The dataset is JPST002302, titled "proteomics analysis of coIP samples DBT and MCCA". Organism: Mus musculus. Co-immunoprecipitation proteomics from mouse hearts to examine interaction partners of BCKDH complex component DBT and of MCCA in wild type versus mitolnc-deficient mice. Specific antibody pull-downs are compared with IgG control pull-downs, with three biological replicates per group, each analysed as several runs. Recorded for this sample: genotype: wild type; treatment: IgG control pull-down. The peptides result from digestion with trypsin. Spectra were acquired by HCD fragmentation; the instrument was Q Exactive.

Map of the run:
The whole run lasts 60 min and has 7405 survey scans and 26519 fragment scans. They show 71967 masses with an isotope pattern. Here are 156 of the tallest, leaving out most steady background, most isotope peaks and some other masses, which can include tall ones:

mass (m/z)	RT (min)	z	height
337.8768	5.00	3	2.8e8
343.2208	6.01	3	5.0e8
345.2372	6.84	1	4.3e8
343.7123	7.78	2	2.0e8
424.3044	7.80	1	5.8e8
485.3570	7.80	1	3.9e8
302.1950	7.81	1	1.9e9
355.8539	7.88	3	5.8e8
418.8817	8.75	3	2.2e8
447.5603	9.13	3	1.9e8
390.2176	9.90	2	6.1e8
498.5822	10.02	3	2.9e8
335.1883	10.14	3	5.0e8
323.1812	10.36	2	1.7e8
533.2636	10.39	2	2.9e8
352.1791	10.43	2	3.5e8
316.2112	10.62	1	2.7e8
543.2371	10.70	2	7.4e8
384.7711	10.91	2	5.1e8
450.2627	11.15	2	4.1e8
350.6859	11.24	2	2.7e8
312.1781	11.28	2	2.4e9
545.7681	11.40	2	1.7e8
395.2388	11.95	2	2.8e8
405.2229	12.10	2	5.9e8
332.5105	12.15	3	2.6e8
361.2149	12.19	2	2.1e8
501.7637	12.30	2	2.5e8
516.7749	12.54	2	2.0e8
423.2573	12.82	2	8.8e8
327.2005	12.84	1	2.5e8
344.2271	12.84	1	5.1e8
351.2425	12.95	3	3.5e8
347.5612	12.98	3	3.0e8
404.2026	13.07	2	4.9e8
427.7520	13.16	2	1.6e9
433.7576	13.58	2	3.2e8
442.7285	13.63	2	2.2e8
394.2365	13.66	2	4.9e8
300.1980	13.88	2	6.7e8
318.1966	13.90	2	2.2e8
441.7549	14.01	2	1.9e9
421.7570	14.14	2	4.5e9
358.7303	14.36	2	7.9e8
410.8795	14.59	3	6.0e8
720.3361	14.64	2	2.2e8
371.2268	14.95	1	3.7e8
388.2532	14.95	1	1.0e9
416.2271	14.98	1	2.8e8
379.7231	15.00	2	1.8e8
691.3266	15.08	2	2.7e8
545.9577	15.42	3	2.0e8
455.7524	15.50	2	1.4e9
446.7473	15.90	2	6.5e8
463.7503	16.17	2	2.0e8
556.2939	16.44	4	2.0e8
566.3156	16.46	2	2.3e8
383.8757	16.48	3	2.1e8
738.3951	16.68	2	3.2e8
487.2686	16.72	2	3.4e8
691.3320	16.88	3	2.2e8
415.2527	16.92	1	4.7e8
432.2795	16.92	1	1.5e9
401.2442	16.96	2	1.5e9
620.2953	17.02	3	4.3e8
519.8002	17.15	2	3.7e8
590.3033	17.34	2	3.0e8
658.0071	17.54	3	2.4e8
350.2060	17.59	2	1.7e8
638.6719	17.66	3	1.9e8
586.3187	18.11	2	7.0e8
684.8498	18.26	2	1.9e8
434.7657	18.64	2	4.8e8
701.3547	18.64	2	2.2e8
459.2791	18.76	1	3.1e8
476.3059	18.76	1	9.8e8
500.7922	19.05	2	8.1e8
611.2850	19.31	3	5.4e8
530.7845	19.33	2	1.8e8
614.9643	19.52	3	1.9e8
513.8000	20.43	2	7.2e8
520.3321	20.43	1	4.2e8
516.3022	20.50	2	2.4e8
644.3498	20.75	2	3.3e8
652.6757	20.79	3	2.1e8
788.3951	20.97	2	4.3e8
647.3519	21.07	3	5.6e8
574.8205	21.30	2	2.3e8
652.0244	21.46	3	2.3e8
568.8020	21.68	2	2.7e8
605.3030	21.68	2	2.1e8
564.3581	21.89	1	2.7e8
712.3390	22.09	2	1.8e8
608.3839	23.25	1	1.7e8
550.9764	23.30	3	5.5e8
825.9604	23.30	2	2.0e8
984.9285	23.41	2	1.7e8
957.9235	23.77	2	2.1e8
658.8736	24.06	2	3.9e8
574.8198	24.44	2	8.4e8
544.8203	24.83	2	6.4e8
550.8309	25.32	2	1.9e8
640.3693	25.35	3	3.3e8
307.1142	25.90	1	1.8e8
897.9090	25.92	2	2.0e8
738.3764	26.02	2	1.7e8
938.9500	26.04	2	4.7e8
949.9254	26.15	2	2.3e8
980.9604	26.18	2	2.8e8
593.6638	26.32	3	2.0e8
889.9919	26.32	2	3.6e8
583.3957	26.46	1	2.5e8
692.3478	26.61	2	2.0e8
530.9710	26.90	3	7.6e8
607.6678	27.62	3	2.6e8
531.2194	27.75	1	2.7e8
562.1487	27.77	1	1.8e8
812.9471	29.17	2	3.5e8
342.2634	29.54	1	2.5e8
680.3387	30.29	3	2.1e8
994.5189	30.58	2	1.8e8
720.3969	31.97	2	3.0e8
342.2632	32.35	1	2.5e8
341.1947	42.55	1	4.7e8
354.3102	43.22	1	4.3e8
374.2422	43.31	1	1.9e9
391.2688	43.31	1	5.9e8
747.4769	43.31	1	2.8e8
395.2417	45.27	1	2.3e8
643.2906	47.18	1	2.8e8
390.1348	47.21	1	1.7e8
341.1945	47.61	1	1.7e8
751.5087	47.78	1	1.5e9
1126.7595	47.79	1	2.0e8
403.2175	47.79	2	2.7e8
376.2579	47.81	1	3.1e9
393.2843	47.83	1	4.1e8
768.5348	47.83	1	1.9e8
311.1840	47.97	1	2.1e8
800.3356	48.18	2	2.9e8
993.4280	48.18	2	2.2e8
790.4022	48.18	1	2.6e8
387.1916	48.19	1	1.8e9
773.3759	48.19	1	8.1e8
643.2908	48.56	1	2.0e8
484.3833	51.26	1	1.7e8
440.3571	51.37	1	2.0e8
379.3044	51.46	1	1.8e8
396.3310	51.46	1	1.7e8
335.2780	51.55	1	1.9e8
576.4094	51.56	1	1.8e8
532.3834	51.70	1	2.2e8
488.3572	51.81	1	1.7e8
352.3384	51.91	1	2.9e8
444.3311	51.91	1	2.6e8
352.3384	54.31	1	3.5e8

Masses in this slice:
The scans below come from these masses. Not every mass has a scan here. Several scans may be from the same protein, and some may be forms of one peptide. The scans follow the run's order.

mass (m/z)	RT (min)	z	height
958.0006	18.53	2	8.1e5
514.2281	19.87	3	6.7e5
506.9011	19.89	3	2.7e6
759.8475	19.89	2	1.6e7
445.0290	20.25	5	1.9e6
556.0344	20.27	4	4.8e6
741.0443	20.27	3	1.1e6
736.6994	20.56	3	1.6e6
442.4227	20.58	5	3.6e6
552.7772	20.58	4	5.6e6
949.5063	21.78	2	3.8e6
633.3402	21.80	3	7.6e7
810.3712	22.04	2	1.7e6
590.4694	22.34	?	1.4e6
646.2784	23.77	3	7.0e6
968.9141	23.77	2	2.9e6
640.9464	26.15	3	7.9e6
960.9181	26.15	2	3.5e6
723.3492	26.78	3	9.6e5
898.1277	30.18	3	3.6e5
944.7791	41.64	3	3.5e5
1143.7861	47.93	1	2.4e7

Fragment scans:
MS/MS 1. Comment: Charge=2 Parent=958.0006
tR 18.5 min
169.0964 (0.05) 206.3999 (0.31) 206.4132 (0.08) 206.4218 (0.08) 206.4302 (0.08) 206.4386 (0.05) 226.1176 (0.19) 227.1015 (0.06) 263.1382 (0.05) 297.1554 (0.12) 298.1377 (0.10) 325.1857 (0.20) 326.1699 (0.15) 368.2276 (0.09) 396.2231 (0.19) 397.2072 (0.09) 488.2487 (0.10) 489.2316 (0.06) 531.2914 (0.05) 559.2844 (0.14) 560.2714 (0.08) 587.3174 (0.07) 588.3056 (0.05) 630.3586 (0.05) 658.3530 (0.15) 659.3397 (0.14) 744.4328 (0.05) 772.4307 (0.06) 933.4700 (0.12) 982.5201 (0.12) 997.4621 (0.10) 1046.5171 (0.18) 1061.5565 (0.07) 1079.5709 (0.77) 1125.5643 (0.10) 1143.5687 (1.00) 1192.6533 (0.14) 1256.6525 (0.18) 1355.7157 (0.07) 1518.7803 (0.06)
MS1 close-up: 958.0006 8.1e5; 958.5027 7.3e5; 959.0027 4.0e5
Fragment assignments: 1046.5171 y9+, 1143.5687 y10+ +P, 1256.6525 y11+ +L, 1355.7157 y12+ +V, 1518.7803 y13+ +Y, 169.0964 b2+ +AP, 297.1554 b3+ +Q, 396.2231 b4+ +V, 559.2844 b5+ +Y, 658.3530 b6+ +V, 982.5201 y9-CH4SO+, 1079.5709 y10-CH4SO+, 1125.5643 y10-H2O+, 1192.6533 y11-CH4SO+, 368.2276 a4+, 531.2914 a5+, 630.3586 a6+, 298.1377 internal-PAE, 325.1857 internal-PQV, 488.2487 internal-PQVY, 587.3174 internal-PQVYV
Matches:
1) APQVYVLPPPAEEM(ox)TKK as its M+1 isotope	0.40
2) APQ(deam)VYVLPP(ox)PAEEMTKK	0.35
3) APQ(deam)VYVLPPPAEEM(ox)TKK	0.15
From: Ig-like domain-containing protein (Q9D8L4)

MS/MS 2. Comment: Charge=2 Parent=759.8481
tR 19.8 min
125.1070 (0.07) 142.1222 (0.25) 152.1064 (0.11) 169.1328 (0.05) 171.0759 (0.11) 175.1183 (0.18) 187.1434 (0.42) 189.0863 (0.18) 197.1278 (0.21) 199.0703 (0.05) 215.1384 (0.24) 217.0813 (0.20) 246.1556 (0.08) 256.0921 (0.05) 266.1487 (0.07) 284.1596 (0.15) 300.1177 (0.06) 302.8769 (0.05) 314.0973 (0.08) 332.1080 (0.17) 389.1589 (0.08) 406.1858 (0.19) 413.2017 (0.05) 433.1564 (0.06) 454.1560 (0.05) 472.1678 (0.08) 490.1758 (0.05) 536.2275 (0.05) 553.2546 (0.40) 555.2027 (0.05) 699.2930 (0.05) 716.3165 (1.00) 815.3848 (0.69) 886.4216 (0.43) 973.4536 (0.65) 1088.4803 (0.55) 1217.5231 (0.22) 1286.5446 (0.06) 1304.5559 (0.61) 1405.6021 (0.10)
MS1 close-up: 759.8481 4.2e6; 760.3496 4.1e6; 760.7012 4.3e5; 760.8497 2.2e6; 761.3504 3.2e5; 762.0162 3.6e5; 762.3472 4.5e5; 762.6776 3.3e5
Fragment assignments: 175.1183 y1+ +R, 246.1556 y2+ +A, 406.1858 y3+ +C(cam), 553.2546 y4+ +F, 716.3165 y5+ +Y, 815.3848 y6+ +V, 886.4216 y7+ +A, 973.4536 y8+ +S, 1088.4803 y9+ +D, 1217.5231 y10+ +E, 1304.5559 y11+ +S, 1405.6021 y12+ +T, 215.1384 b2+ +LT, 389.1589 y3-NH3+, 536.2275 y4-NH3+, 699.2930 y5-NH3+, 1286.5446 y11-H2O+, 197.1278 b2-H2O+, 284.1596 b3-H2O+, 413.2017 b4-H2O+, 187.1434 a2+, 171.0759 internal-TS-H2O, 189.0863 internal-TS, 199.0703 internal-SE-H2O, 217.0813 internal-SE, 314.0973 internal-SED-H2O, 332.1080 internal-SED, 433.1564 internal-TSED
Matches:
1) LTSEDSAVYFC(cam)AR	0.99
From: Ig-like domain-containing protein (Q9D8L4) (or a close relative)

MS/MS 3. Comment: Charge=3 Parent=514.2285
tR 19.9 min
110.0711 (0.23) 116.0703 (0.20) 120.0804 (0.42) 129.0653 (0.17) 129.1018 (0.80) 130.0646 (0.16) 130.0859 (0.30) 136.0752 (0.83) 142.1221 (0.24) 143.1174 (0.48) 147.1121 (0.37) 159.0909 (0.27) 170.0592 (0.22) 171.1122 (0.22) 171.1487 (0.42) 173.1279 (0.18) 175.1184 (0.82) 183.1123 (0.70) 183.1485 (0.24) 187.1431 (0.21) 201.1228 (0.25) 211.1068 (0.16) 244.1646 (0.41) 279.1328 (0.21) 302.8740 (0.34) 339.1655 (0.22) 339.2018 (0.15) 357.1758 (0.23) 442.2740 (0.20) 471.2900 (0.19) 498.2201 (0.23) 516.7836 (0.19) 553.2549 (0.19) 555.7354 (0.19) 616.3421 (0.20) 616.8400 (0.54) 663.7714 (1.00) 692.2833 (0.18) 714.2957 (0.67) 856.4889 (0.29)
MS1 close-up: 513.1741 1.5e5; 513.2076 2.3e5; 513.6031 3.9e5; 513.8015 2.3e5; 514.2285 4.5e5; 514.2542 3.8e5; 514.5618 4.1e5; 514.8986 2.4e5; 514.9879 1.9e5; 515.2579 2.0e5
Fragment assignments: 175.1184 y1+ +R, 553.2549 y4+ +FC(cam)A, 555.7354 y9++, 663.7714 y11++ +SE, 714.2957 y12++ +T, 187.1431 a2+, 120.0804 imm. F, 136.0752 imm. Y
Matches:
1) LTSEDSAVYFC(cam)AR and a sodium ion in place of a proton (+21.982 Da), position not fixed by the fragments	0.40
From: Ig-like domain-containing protein (Q9D8L4) (or a close relative), if the peptide is right

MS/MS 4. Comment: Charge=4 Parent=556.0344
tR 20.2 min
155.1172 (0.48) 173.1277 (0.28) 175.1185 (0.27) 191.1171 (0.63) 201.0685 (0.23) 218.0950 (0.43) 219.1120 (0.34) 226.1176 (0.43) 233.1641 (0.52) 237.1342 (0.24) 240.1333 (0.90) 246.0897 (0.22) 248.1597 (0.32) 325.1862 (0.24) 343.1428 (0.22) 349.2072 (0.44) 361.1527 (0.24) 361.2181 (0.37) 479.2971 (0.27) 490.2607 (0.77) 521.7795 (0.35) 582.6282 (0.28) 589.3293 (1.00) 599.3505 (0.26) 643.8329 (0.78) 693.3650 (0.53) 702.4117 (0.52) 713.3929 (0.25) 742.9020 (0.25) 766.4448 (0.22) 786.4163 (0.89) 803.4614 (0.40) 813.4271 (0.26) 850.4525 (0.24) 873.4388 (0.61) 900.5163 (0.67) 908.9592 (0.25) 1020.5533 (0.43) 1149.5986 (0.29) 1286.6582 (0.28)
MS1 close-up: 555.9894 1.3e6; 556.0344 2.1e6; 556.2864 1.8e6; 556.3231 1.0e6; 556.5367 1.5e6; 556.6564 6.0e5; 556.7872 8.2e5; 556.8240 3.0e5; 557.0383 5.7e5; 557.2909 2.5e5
Fragment assignments: 248.1597 y2+ +TK, 349.2072 y3+ +T, 599.3505 y5+ +HL, 713.3929 y6+ +N, 850.4525 y7+ +H, 1020.5533 y9+ +GL, 1149.5986 y10+ +E, 1286.6582 y11+ +H, 643.8329 y11++, 693.3650 y12++ +V, 742.9020 y13++ +V, 786.4163 y14++ +S, 873.4388 y15++ +C(pam), 582.6282 y15+++, 908.9592 y16++ +A, 240.1333 b3-H2O+, 191.1171 internal-FA-CO, 218.0950 internal-AC(pam)-CO, 219.1120 internal-FA, 237.1342 internal-VH, 246.0897 internal-AC(pam), 343.1428 internal-C(pam)SV-H2O, 361.1527 internal-C(pam)SV
Matches:
1) GSLFAC(pam)SVVHEGLHNHLTTK	0.90
From: Ig-like domain-containing protein (Q9D8L4)

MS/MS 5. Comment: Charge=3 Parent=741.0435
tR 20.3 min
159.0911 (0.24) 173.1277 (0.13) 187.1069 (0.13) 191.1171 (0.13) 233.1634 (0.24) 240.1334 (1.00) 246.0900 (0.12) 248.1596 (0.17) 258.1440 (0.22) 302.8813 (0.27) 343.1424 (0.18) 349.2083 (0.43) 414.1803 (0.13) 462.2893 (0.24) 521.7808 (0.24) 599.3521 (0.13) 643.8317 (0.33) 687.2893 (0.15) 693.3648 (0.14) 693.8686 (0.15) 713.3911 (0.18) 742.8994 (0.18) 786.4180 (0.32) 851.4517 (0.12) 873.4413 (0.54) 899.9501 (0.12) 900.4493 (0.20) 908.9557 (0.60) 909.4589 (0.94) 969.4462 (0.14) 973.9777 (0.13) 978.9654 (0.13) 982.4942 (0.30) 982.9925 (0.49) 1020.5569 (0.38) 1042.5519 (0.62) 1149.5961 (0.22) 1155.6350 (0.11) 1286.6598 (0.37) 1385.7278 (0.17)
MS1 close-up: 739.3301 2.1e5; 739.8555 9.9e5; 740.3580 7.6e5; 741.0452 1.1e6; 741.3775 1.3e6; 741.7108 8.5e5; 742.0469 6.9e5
The same neutral mass as scan 4, at another charge and at about the same time. Shared peaks include that scan's y10+, y11+, y11++, y12++, y13++, y14++, y15++ and y16++.
Fragment assignments: 248.1596 y2+ +TK, 349.2083 y3+ +T, 462.2893 y4+ +L, 599.3521 y5+ +H, 713.3911 y6+ +N, 1020.5569 y9+ +GLH, 1149.5961 y10+ +E, 1286.6598 y11+ +H, 643.8317 y11++, 1385.7278 y12+ +V, 693.3648 y12++, 742.8994 y13++ +V, 786.4180 y14++ +S, 873.4413 y15++ +C(pam), 908.9557 y16++ +A, 982.4942 y17++ +F, 258.1440 b3+ +GSL, 899.9501 y16-H2O++, 900.4493 y16-NH3++, 973.9777 y17-NH3++, 240.1334 b3-H2O+, 978.9654 b18-NH3++, 187.1069 internal-SV, 246.0900 internal-AC(pam), 693.8686 y12++ isotope, 909.4589 y16++ isotope, 982.9925 y17++ isotope
Matches:
1) GSLFAC(pam)SVVHEGLHNHLTTK	0.90
From: Ig-like domain-containing protein (Q9D8L4)

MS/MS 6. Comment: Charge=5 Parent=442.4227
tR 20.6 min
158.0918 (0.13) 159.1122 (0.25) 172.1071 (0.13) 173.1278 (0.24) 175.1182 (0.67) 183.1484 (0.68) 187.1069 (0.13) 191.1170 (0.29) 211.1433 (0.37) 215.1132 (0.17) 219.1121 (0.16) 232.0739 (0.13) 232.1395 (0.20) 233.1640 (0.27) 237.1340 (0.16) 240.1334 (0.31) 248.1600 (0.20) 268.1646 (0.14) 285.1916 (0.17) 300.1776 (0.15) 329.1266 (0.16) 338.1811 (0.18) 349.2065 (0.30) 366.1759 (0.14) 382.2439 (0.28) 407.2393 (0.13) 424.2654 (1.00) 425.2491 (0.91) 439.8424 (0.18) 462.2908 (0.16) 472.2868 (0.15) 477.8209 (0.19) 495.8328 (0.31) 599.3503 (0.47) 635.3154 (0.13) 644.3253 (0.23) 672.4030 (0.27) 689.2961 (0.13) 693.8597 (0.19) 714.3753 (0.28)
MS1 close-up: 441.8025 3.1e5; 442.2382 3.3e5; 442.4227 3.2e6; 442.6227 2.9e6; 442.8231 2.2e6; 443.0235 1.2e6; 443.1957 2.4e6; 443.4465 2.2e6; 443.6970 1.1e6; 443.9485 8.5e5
Relative to scan 4, the neutral mass is about 13.03 Da lighter. The peaks in common include scan 4's y2+, y3+ and y5+.
Fragment assignments: 248.1600 y2+ +TK, 349.2065 y3+ +T, 462.2908 y4+ +L, 599.3503 y5+ +H, 300.1776 y5++, 714.3753 y6+ +N(deam), 644.3253 y11++, 693.8597 y12++ +V, 635.3154 y11-H2O++, 240.1334 b3-H2O+, 366.1759 internal-VHE
Matches:
1) GSLFAC(cam)SVVHEGLHN(deam)HLTTK	0.90
From: Ig-like domain-containing protein (Q9D8L4)

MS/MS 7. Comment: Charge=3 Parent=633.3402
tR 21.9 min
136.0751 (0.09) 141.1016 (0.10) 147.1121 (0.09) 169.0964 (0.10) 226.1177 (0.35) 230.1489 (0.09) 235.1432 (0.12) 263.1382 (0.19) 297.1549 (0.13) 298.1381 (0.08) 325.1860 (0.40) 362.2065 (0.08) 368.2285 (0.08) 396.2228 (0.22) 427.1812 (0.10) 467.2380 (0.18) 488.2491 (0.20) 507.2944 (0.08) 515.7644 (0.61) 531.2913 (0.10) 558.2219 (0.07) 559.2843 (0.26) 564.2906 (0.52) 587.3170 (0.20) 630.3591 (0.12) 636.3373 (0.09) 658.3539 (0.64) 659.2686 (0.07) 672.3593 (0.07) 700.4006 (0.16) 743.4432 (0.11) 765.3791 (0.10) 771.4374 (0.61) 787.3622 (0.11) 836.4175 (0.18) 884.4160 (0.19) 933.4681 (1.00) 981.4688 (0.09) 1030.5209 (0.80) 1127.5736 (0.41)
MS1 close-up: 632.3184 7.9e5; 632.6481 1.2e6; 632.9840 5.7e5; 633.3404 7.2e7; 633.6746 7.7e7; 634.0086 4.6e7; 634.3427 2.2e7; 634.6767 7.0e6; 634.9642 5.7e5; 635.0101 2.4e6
Fragment assignments: 147.1121 y1+ +K, 507.2944 y4+ +MTK, 636.3373 y5+ +E, 765.3791 y6+ +E, 836.4175 y7+ +A, 933.4681 y8+ +P, 467.2380 y8++, 1030.5209 y9+ +P, 515.7644 y9++, 1127.5736 y10+ +P, 564.2906 y10++, 169.0964 b2+ +AP, 297.1549 b3+ +Q, 396.2228 b4+ +V, 559.2843 b5+ +Y, 658.3539 b6+ +V, 771.4374 b7+ +L, 141.1016 a2+, 368.2285 a4+, 531.2913 a5+, 630.3591 a6+, 743.4432 a7+, 226.1177 internal-PQ, 230.1489 internal-TK, 235.1432 internal-VY-CO, 263.1382 internal-VY, 298.1381 internal-PAE, 325.1860 internal-PQV, 362.2065 internal-VYV, 427.1812 internal-PAEE, 488.2491 internal-PQVY, 558.2219 internal-PAEEM, 587.3170 internal-PQVYV, 659.2686 internal-PAEEMT, 700.4006 internal-PQVYVL, 136.0751 imm. Y
Matches:
1) APQVYVLPPPAEEMTKK	0.99
From: Ig-like domain-containing protein (Q9D8L4)

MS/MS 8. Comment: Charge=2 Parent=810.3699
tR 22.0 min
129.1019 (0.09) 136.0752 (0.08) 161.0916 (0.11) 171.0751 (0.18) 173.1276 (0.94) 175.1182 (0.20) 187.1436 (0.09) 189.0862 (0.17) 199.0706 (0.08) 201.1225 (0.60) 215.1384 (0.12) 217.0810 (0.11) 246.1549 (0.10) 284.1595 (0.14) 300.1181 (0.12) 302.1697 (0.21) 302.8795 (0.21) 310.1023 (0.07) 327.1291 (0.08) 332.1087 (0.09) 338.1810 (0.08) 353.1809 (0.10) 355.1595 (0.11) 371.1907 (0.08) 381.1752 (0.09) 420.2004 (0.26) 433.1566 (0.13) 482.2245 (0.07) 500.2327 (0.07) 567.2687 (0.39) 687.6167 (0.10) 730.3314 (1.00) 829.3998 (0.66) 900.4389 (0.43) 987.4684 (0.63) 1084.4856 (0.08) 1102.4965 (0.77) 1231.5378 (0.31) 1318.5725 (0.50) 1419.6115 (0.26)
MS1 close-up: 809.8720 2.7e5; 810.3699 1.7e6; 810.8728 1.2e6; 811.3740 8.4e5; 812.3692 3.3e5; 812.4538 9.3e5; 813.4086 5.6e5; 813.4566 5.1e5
Against scan 2, this peptide measures about 101.04 Da heavier. Recurring here: scan 2's y1+ and y2+. Shifted by that mass: that scan's y7+ to 987.4684 (y8+ here), y10+ to 1318.5725 (y11+ here).
Fragment assignments: 175.1182 y1+ +R, 246.1549 y2+ +A, 420.2004 y3+ +C(pam), 567.2687 y4+ +F, 730.3314 y5+ +Y, 829.3998 y6+ +V, 900.4389 y7+ +A, 987.4684 y8+ +S, 1102.4965 y9+ +D, 1231.5378 y10+ +E, 1318.5725 y11+ +S, 1419.6115 y12+ +T, 201.1225 b2+ +SL, 302.1697 b3+ +T, 1084.4856 y9-H2O+, 284.1595 b3-H2O+, 371.1907 b4-H2O+, 500.2327 b5-H2O+, 173.1276 a2+, 161.0916 internal-TS-CO, 171.0751 internal-TS-H2O, 187.1436 internal-LT-CO, 189.0862 internal-TS, 199.0706 internal-SE-H2O, 215.1384 internal-LT, 217.0810 internal-SE, 332.1087 internal-SED, 433.1566 internal-TSED, 136.0752 imm. Y
Matches:
1) SLTSEDSAVYFC(pam)AR	0.90
From: Ig-like domain-containing protein (Q9D8L4) (or a close relative)

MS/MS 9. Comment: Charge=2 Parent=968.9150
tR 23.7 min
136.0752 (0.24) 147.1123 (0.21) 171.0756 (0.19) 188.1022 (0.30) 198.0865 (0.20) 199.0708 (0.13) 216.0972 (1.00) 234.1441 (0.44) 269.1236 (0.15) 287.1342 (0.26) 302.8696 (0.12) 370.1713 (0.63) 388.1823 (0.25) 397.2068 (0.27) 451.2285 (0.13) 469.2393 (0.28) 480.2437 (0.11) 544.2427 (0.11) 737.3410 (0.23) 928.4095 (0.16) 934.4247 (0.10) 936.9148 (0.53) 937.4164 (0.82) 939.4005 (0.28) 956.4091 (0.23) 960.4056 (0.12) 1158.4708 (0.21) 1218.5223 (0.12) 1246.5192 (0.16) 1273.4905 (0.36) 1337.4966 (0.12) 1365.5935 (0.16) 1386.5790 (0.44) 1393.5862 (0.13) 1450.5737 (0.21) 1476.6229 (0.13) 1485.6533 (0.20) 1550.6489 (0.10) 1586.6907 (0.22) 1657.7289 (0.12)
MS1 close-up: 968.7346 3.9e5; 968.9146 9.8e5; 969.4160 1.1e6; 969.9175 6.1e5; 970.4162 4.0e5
Fragment assignments: 147.1123 y1+ +K, 234.1441 y2+ +S, 397.2068 y3+ +Y, 544.2427 y4+ +M(ox), 1337.4966 y11+, 1450.5737 y12+ +L, 216.0972 b2+ +NT, 287.1342 b3+ +A, 388.1823 b4+ +T, 737.3410 b7+ +VLD(na), 939.4005 b9+ +SD, 1246.5192 b12+ +GSY, 1393.5862 b13+ +F, 480.2437 y4-CH4SO+, 934.4247 y8-CH4SO+, 1273.4905 y11-CH4SO+, 1386.5790 y12-CH4SO+, 1485.6533 y13-CH4SO+, 1586.6907 y14-CH4SO+, 1657.7289 y15-CH4SO+, 198.0865 b2-H2O+, 199.0708 b2-NH3+, 269.1236 b3-H2O+, 370.1713 b4-H2O+, 469.2393 b5-H2O+, 1476.6229 b14-CH4SO+, 188.1022 a2+, 1218.5223 a12+, 1365.5935 a13+, 936.9148 prec-CH4SO++, 960.4056 prec-NH3++, 136.0752 imm. Y, 937.4164 prec-CH4SO++ isotope
Matches:
1) NTATVLDSDGSYFM(ox)YSK + a sodium ion in place of a proton (+21.982 Da) (site open)	0.90
From: Ig-like domain-containing protein (Q9D8L4)

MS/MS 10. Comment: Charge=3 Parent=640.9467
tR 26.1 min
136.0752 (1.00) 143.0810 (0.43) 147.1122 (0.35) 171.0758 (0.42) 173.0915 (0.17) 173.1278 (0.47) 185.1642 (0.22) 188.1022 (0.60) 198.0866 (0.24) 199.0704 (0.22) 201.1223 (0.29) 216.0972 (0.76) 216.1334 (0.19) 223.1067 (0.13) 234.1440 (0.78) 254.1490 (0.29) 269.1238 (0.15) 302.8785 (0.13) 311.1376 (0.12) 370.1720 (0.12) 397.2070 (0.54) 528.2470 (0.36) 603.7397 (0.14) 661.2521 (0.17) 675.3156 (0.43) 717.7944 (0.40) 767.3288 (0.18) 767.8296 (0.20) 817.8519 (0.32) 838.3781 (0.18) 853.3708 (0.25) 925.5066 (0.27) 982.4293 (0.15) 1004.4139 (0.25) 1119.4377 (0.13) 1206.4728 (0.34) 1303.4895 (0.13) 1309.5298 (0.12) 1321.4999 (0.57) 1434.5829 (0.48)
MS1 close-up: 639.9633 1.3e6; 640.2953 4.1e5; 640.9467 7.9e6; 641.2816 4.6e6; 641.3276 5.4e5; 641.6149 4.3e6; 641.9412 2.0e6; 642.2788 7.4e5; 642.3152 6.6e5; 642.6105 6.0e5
Against scan 9, this peptide measures about 16.00 Da lighter. Recurring here: scan 9's b2+, y1+, y2+ and y3+. Shifted by that mass: scan 9's y4+ to 528.2470, y11+ to 1321.4999, y12+ to 1434.5829.
Fragment assignments: 147.1122 y1+ +K, 234.1440 y2+ +S, 397.2070 y3+ +Y, 528.2470 y4+ +M, 675.3156 y5+ +F, 838.3781 y6+ +Y, 982.4293 y8+ +GS, 1119.4377 y9+ +D(na), 1206.4728 y10+ +S, 603.7397 y10++, 1321.4999 y11+ +D, 661.2521 y11++, 1434.5829 y12+ +L, 717.7944 y12++, 767.3288 y13++ +V, 817.8519 y14++ +T, 853.3708 y15++ +A, 216.0972 b2+ +NT, 216.1334 y2-H2O+, 1303.4895 y11-H2O+, 198.0866 b2-H2O+, 199.0704 b2-NH3+, 269.1238 b3-H2O+, 370.1720 b4-H2O+, 188.1022 a2+, 173.0915 internal-TA, 173.1278 internal-TV-CO, 201.1223 internal-TV, 311.1376 internal-YF, 136.0752 imm. Y, 767.8296 y13++ isotope
Matches:
1) NTATVLDSDGSYFMYSK plus a sodium ion in place of a proton (+21.982 Da), site not determined	0.90
From: Ig-like domain-containing protein (Q9D8L4)

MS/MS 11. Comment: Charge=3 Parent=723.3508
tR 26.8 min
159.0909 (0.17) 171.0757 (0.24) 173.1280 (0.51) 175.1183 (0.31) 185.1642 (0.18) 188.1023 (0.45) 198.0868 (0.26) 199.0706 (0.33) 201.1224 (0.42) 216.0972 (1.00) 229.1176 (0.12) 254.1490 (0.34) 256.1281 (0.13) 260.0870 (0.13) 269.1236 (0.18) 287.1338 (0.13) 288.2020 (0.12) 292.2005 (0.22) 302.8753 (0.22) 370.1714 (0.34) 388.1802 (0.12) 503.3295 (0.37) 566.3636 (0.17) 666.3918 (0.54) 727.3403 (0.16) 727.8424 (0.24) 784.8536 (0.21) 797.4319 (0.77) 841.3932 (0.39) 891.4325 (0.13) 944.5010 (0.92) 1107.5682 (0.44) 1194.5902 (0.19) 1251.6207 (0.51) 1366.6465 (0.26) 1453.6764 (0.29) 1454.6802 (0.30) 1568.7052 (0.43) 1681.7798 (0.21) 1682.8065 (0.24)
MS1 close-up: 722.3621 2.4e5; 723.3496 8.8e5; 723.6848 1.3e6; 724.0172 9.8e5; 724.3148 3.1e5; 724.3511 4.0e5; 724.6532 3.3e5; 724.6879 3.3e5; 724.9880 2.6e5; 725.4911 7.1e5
Against scan 10, the neutral mass is about 247.21 Da heavier. Recurring here: scan 10's b2+. Shifted by that mass, divided by the ion's charge: scan 10's y9+ to 1366.6465 (y11+ here), y10+ to 1453.6764 (y12+ here), y10++ to 727.3403 (y12++ here), y11+ to 1568.7052 (y13+ here), y11++ to 784.8536 (y13++ here).
Fragment assignments: 175.1183 y1+ +R, 288.2020 y2+ +L, 503.3295 y4+ +SK, 666.3918 y5+ +Y, 797.4319 y6+ +M, 944.5010 y7+ +F, 1107.5682 y8+ +Y, 1194.5902 y9+ +S, 1251.6207 y10+ +G, 1366.6465 y11+ +D, 1453.6764 y12+ +S, 727.3403 y12++, 1568.7052 y13+ +D, 784.8536 y13++, 1681.7798 y14+ +L, 841.3932 y14++, 216.0972 b2+ +NT, 287.1338 b3+ +A, 388.1802 b4+ +T, 198.0868 b2-H2O+, 199.0706 b2-NH3+, 269.1236 b3-H2O+, 370.1714 b4-H2O+, 188.1023 a2+, 173.1280 internal-TV-CO, 201.1224 internal-TV, 229.1176 internal-LD, 260.0870 internal-SDG, 727.8424 y12++ isotope, 1454.6802 y12+ isotope
Matches:
1) NTATVLDSDGSYFMYSKLR	0.99
From: Ig-like domain-containing protein (Q9D8L4)

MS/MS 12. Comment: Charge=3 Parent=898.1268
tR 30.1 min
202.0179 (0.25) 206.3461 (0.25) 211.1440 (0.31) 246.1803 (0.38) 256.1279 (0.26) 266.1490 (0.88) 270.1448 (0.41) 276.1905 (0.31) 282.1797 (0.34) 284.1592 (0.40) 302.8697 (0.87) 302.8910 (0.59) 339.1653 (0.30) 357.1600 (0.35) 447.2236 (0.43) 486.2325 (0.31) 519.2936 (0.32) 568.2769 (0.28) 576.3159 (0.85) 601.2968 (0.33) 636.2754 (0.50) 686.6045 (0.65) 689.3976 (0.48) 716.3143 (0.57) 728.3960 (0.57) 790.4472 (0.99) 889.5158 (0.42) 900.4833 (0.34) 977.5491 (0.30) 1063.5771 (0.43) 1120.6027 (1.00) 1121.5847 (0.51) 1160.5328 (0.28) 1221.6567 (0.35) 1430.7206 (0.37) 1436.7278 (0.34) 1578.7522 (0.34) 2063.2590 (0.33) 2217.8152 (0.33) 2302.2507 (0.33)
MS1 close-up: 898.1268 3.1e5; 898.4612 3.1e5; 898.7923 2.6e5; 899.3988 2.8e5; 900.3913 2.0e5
Fragment assignments: 246.1803 y2+ +VK, 519.2936 y4+ +C(cam)L, 576.3159 y5+ +G, 689.3976 y6+ +L, 790.4472 y7+ +T, 889.5158 y8+ +V, 1063.5771 y10+ +SS, 1120.6027 y11+ +G, 1221.6567 y12+ +T, 1436.7278 y15+ +GGT, 270.1448 b3+ +TAP, 900.4833 b9+, 1578.7522 y16-H2O+, 339.1653 b4-H2O+, 601.2968 b6-H2O+, 211.1440 internal-PL, 256.1279 internal-APS, 266.1490 internal-PSV-H2O, 282.1797 internal-PLA, 284.1592 internal-PSV, 357.1600 internal-PVC(cam), 447.2236 internal-PSVY
Matches:
1) TAPSVYPLAPVC(cam)GGTTGSSVTLGC(cam)LVK	0.90
From: Ig-like domain-containing protein (Q9D8L4)

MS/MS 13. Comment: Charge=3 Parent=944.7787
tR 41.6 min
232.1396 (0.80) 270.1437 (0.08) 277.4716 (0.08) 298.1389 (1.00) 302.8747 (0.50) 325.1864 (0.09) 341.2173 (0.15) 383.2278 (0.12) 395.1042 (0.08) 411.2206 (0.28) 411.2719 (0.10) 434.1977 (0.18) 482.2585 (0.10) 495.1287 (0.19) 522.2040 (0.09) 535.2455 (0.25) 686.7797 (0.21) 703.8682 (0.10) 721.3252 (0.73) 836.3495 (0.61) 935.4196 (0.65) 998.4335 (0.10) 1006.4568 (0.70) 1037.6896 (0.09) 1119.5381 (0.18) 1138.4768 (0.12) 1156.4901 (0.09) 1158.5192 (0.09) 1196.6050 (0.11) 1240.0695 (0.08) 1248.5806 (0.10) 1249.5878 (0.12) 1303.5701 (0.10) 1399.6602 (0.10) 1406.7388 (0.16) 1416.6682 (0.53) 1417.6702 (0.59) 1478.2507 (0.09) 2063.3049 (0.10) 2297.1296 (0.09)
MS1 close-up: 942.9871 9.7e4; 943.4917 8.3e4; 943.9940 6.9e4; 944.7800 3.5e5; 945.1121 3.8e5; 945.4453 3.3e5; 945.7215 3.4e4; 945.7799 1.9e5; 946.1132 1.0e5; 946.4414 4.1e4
Fragment assignments: 232.1396 y2+ +GR, 434.1977 y4+ +SN(deam), 535.2455 y5+ +T, 721.3252 y6+ +W, 836.3495 y7+ +D, 935.4196 y8+ +V, 1006.4568 y9+ +A, 1119.5381 y10+ +I, 1248.5806 y11+ +E, 998.4335 b8+, 1156.4901 b10+ +TG, 1303.5701 b11+ +F, 1416.6682 prec++, 298.1389 internal-PAE, 411.2206 internal-LPAE, 482.2585 internal-PAEIA, 522.2040 internal-LTC(cam)M(ox), 1249.5878 y11+ isotope
Matches:
1) EFSLTC(cam)M(ox)ITGFLPAEIAVDWTSN(deam)GR	0.98
From: Ig-like domain-containing protein (Q9D8L4)

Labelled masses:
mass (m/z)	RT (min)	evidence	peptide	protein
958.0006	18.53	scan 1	APQVYVLPPPAEEM(ox)TKK as its M+1 isotope (modification uncertain)	Ig-like domain-containing protein (Q9D8L4)
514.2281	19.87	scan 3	LTSEDSAVYFC(cam)AR plus a sodium ion in place of a proton (+21.982 Da), site not determined (only a guess)	Ig-like domain-containing protein (Q9D8L4) (or a close relative), if the peptide is right
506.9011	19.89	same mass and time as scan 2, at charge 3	LTSEDSAVYFC(cam)AR	Ig-like domain-containing protein (Q9D8L4) (or a close relative)
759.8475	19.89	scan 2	LTSEDSAVYFC(cam)AR	Ig-like domain-containing protein (Q9D8L4) (or a close relative)
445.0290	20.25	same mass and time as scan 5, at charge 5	GSLFAC(pam)SVVHEGLHNHLTTK	Ig-like domain-containing protein (Q9D8L4)
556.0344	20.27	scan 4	GSLFAC(pam)SVVHEGLHNHLTTK	Ig-like domain-containing protein (Q9D8L4)
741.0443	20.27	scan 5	GSLFAC(pam)SVVHEGLHNHLTTK	Ig-like domain-containing protein (Q9D8L4)
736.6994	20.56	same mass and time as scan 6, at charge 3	GSLFAC(cam)SVVHEGLHN(deam)HLTTK	Ig-like domain-containing protein (Q9D8L4)
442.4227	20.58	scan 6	GSLFAC(cam)SVVHEGLHN(deam)HLTTK	Ig-like domain-containing protein (Q9D8L4)
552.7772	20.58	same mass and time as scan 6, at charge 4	GSLFAC(cam)SVVHEGLHN(deam)HLTTK	Ig-like domain-containing protein (Q9D8L4)
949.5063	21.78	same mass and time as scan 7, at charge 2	APQVYVLPPPAEEMTKK	Ig-like domain-containing protein (Q9D8L4)
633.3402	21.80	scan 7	APQVYVLPPPAEEMTKK	Ig-like domain-containing protein (Q9D8L4)
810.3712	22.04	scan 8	SLTSEDSAVYFC(pam)AR	Ig-like domain-containing protein (Q9D8L4) (or a close relative)
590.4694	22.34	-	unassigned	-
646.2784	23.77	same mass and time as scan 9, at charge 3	NTATVLDSDGSYFM(ox)YSK and a sodium ion in place of a proton (+21.982 Da), position not fixed by the fragments	Ig-like domain-containing protein (Q9D8L4)
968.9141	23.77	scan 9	NTATVLDSDGSYFM(ox)YSK with a sodium ion in place of a proton (+21.982 Da); the site is not settled	Ig-like domain-containing protein (Q9D8L4)
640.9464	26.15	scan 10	NTATVLDSDGSYFMYSK with a sodium ion in place of a proton (+21.982 Da) (unlocalised)	Ig-like domain-containing protein (Q9D8L4)
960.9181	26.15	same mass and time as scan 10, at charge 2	NTATVLDSDGSYFMYSK + a sodium ion in place of a proton (+21.982 Da) (site open)	Ig-like domain-containing protein (Q9D8L4)
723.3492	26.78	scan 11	NTATVLDSDGSYFMYSKLR	Ig-like domain-containing protein (Q9D8L4)
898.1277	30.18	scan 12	TAPSVYPLAPVC(cam)GGTTGSSVTLGC(cam)LVK	Ig-like domain-containing protein (Q9D8L4)
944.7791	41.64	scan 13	EFSLTC(cam)M(ox)ITGFLPAEIAVDWTSN(deam)GR	Ig-like domain-containing protein (Q9D8L4)
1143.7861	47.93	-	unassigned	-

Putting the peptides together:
- Scans 1, 2, 4, 5, 6, 7, 8, 9, 10, 11, 12 and 13: 8 peptides of Ig-like domain-containing protein (Q9D8L4). These scans cover residues 104-117, 142-168, 371-412, 419-437 and 446-465 of its 473 residues. 2 of the peptides could also come from a close relative. Scan 3 may belong here too.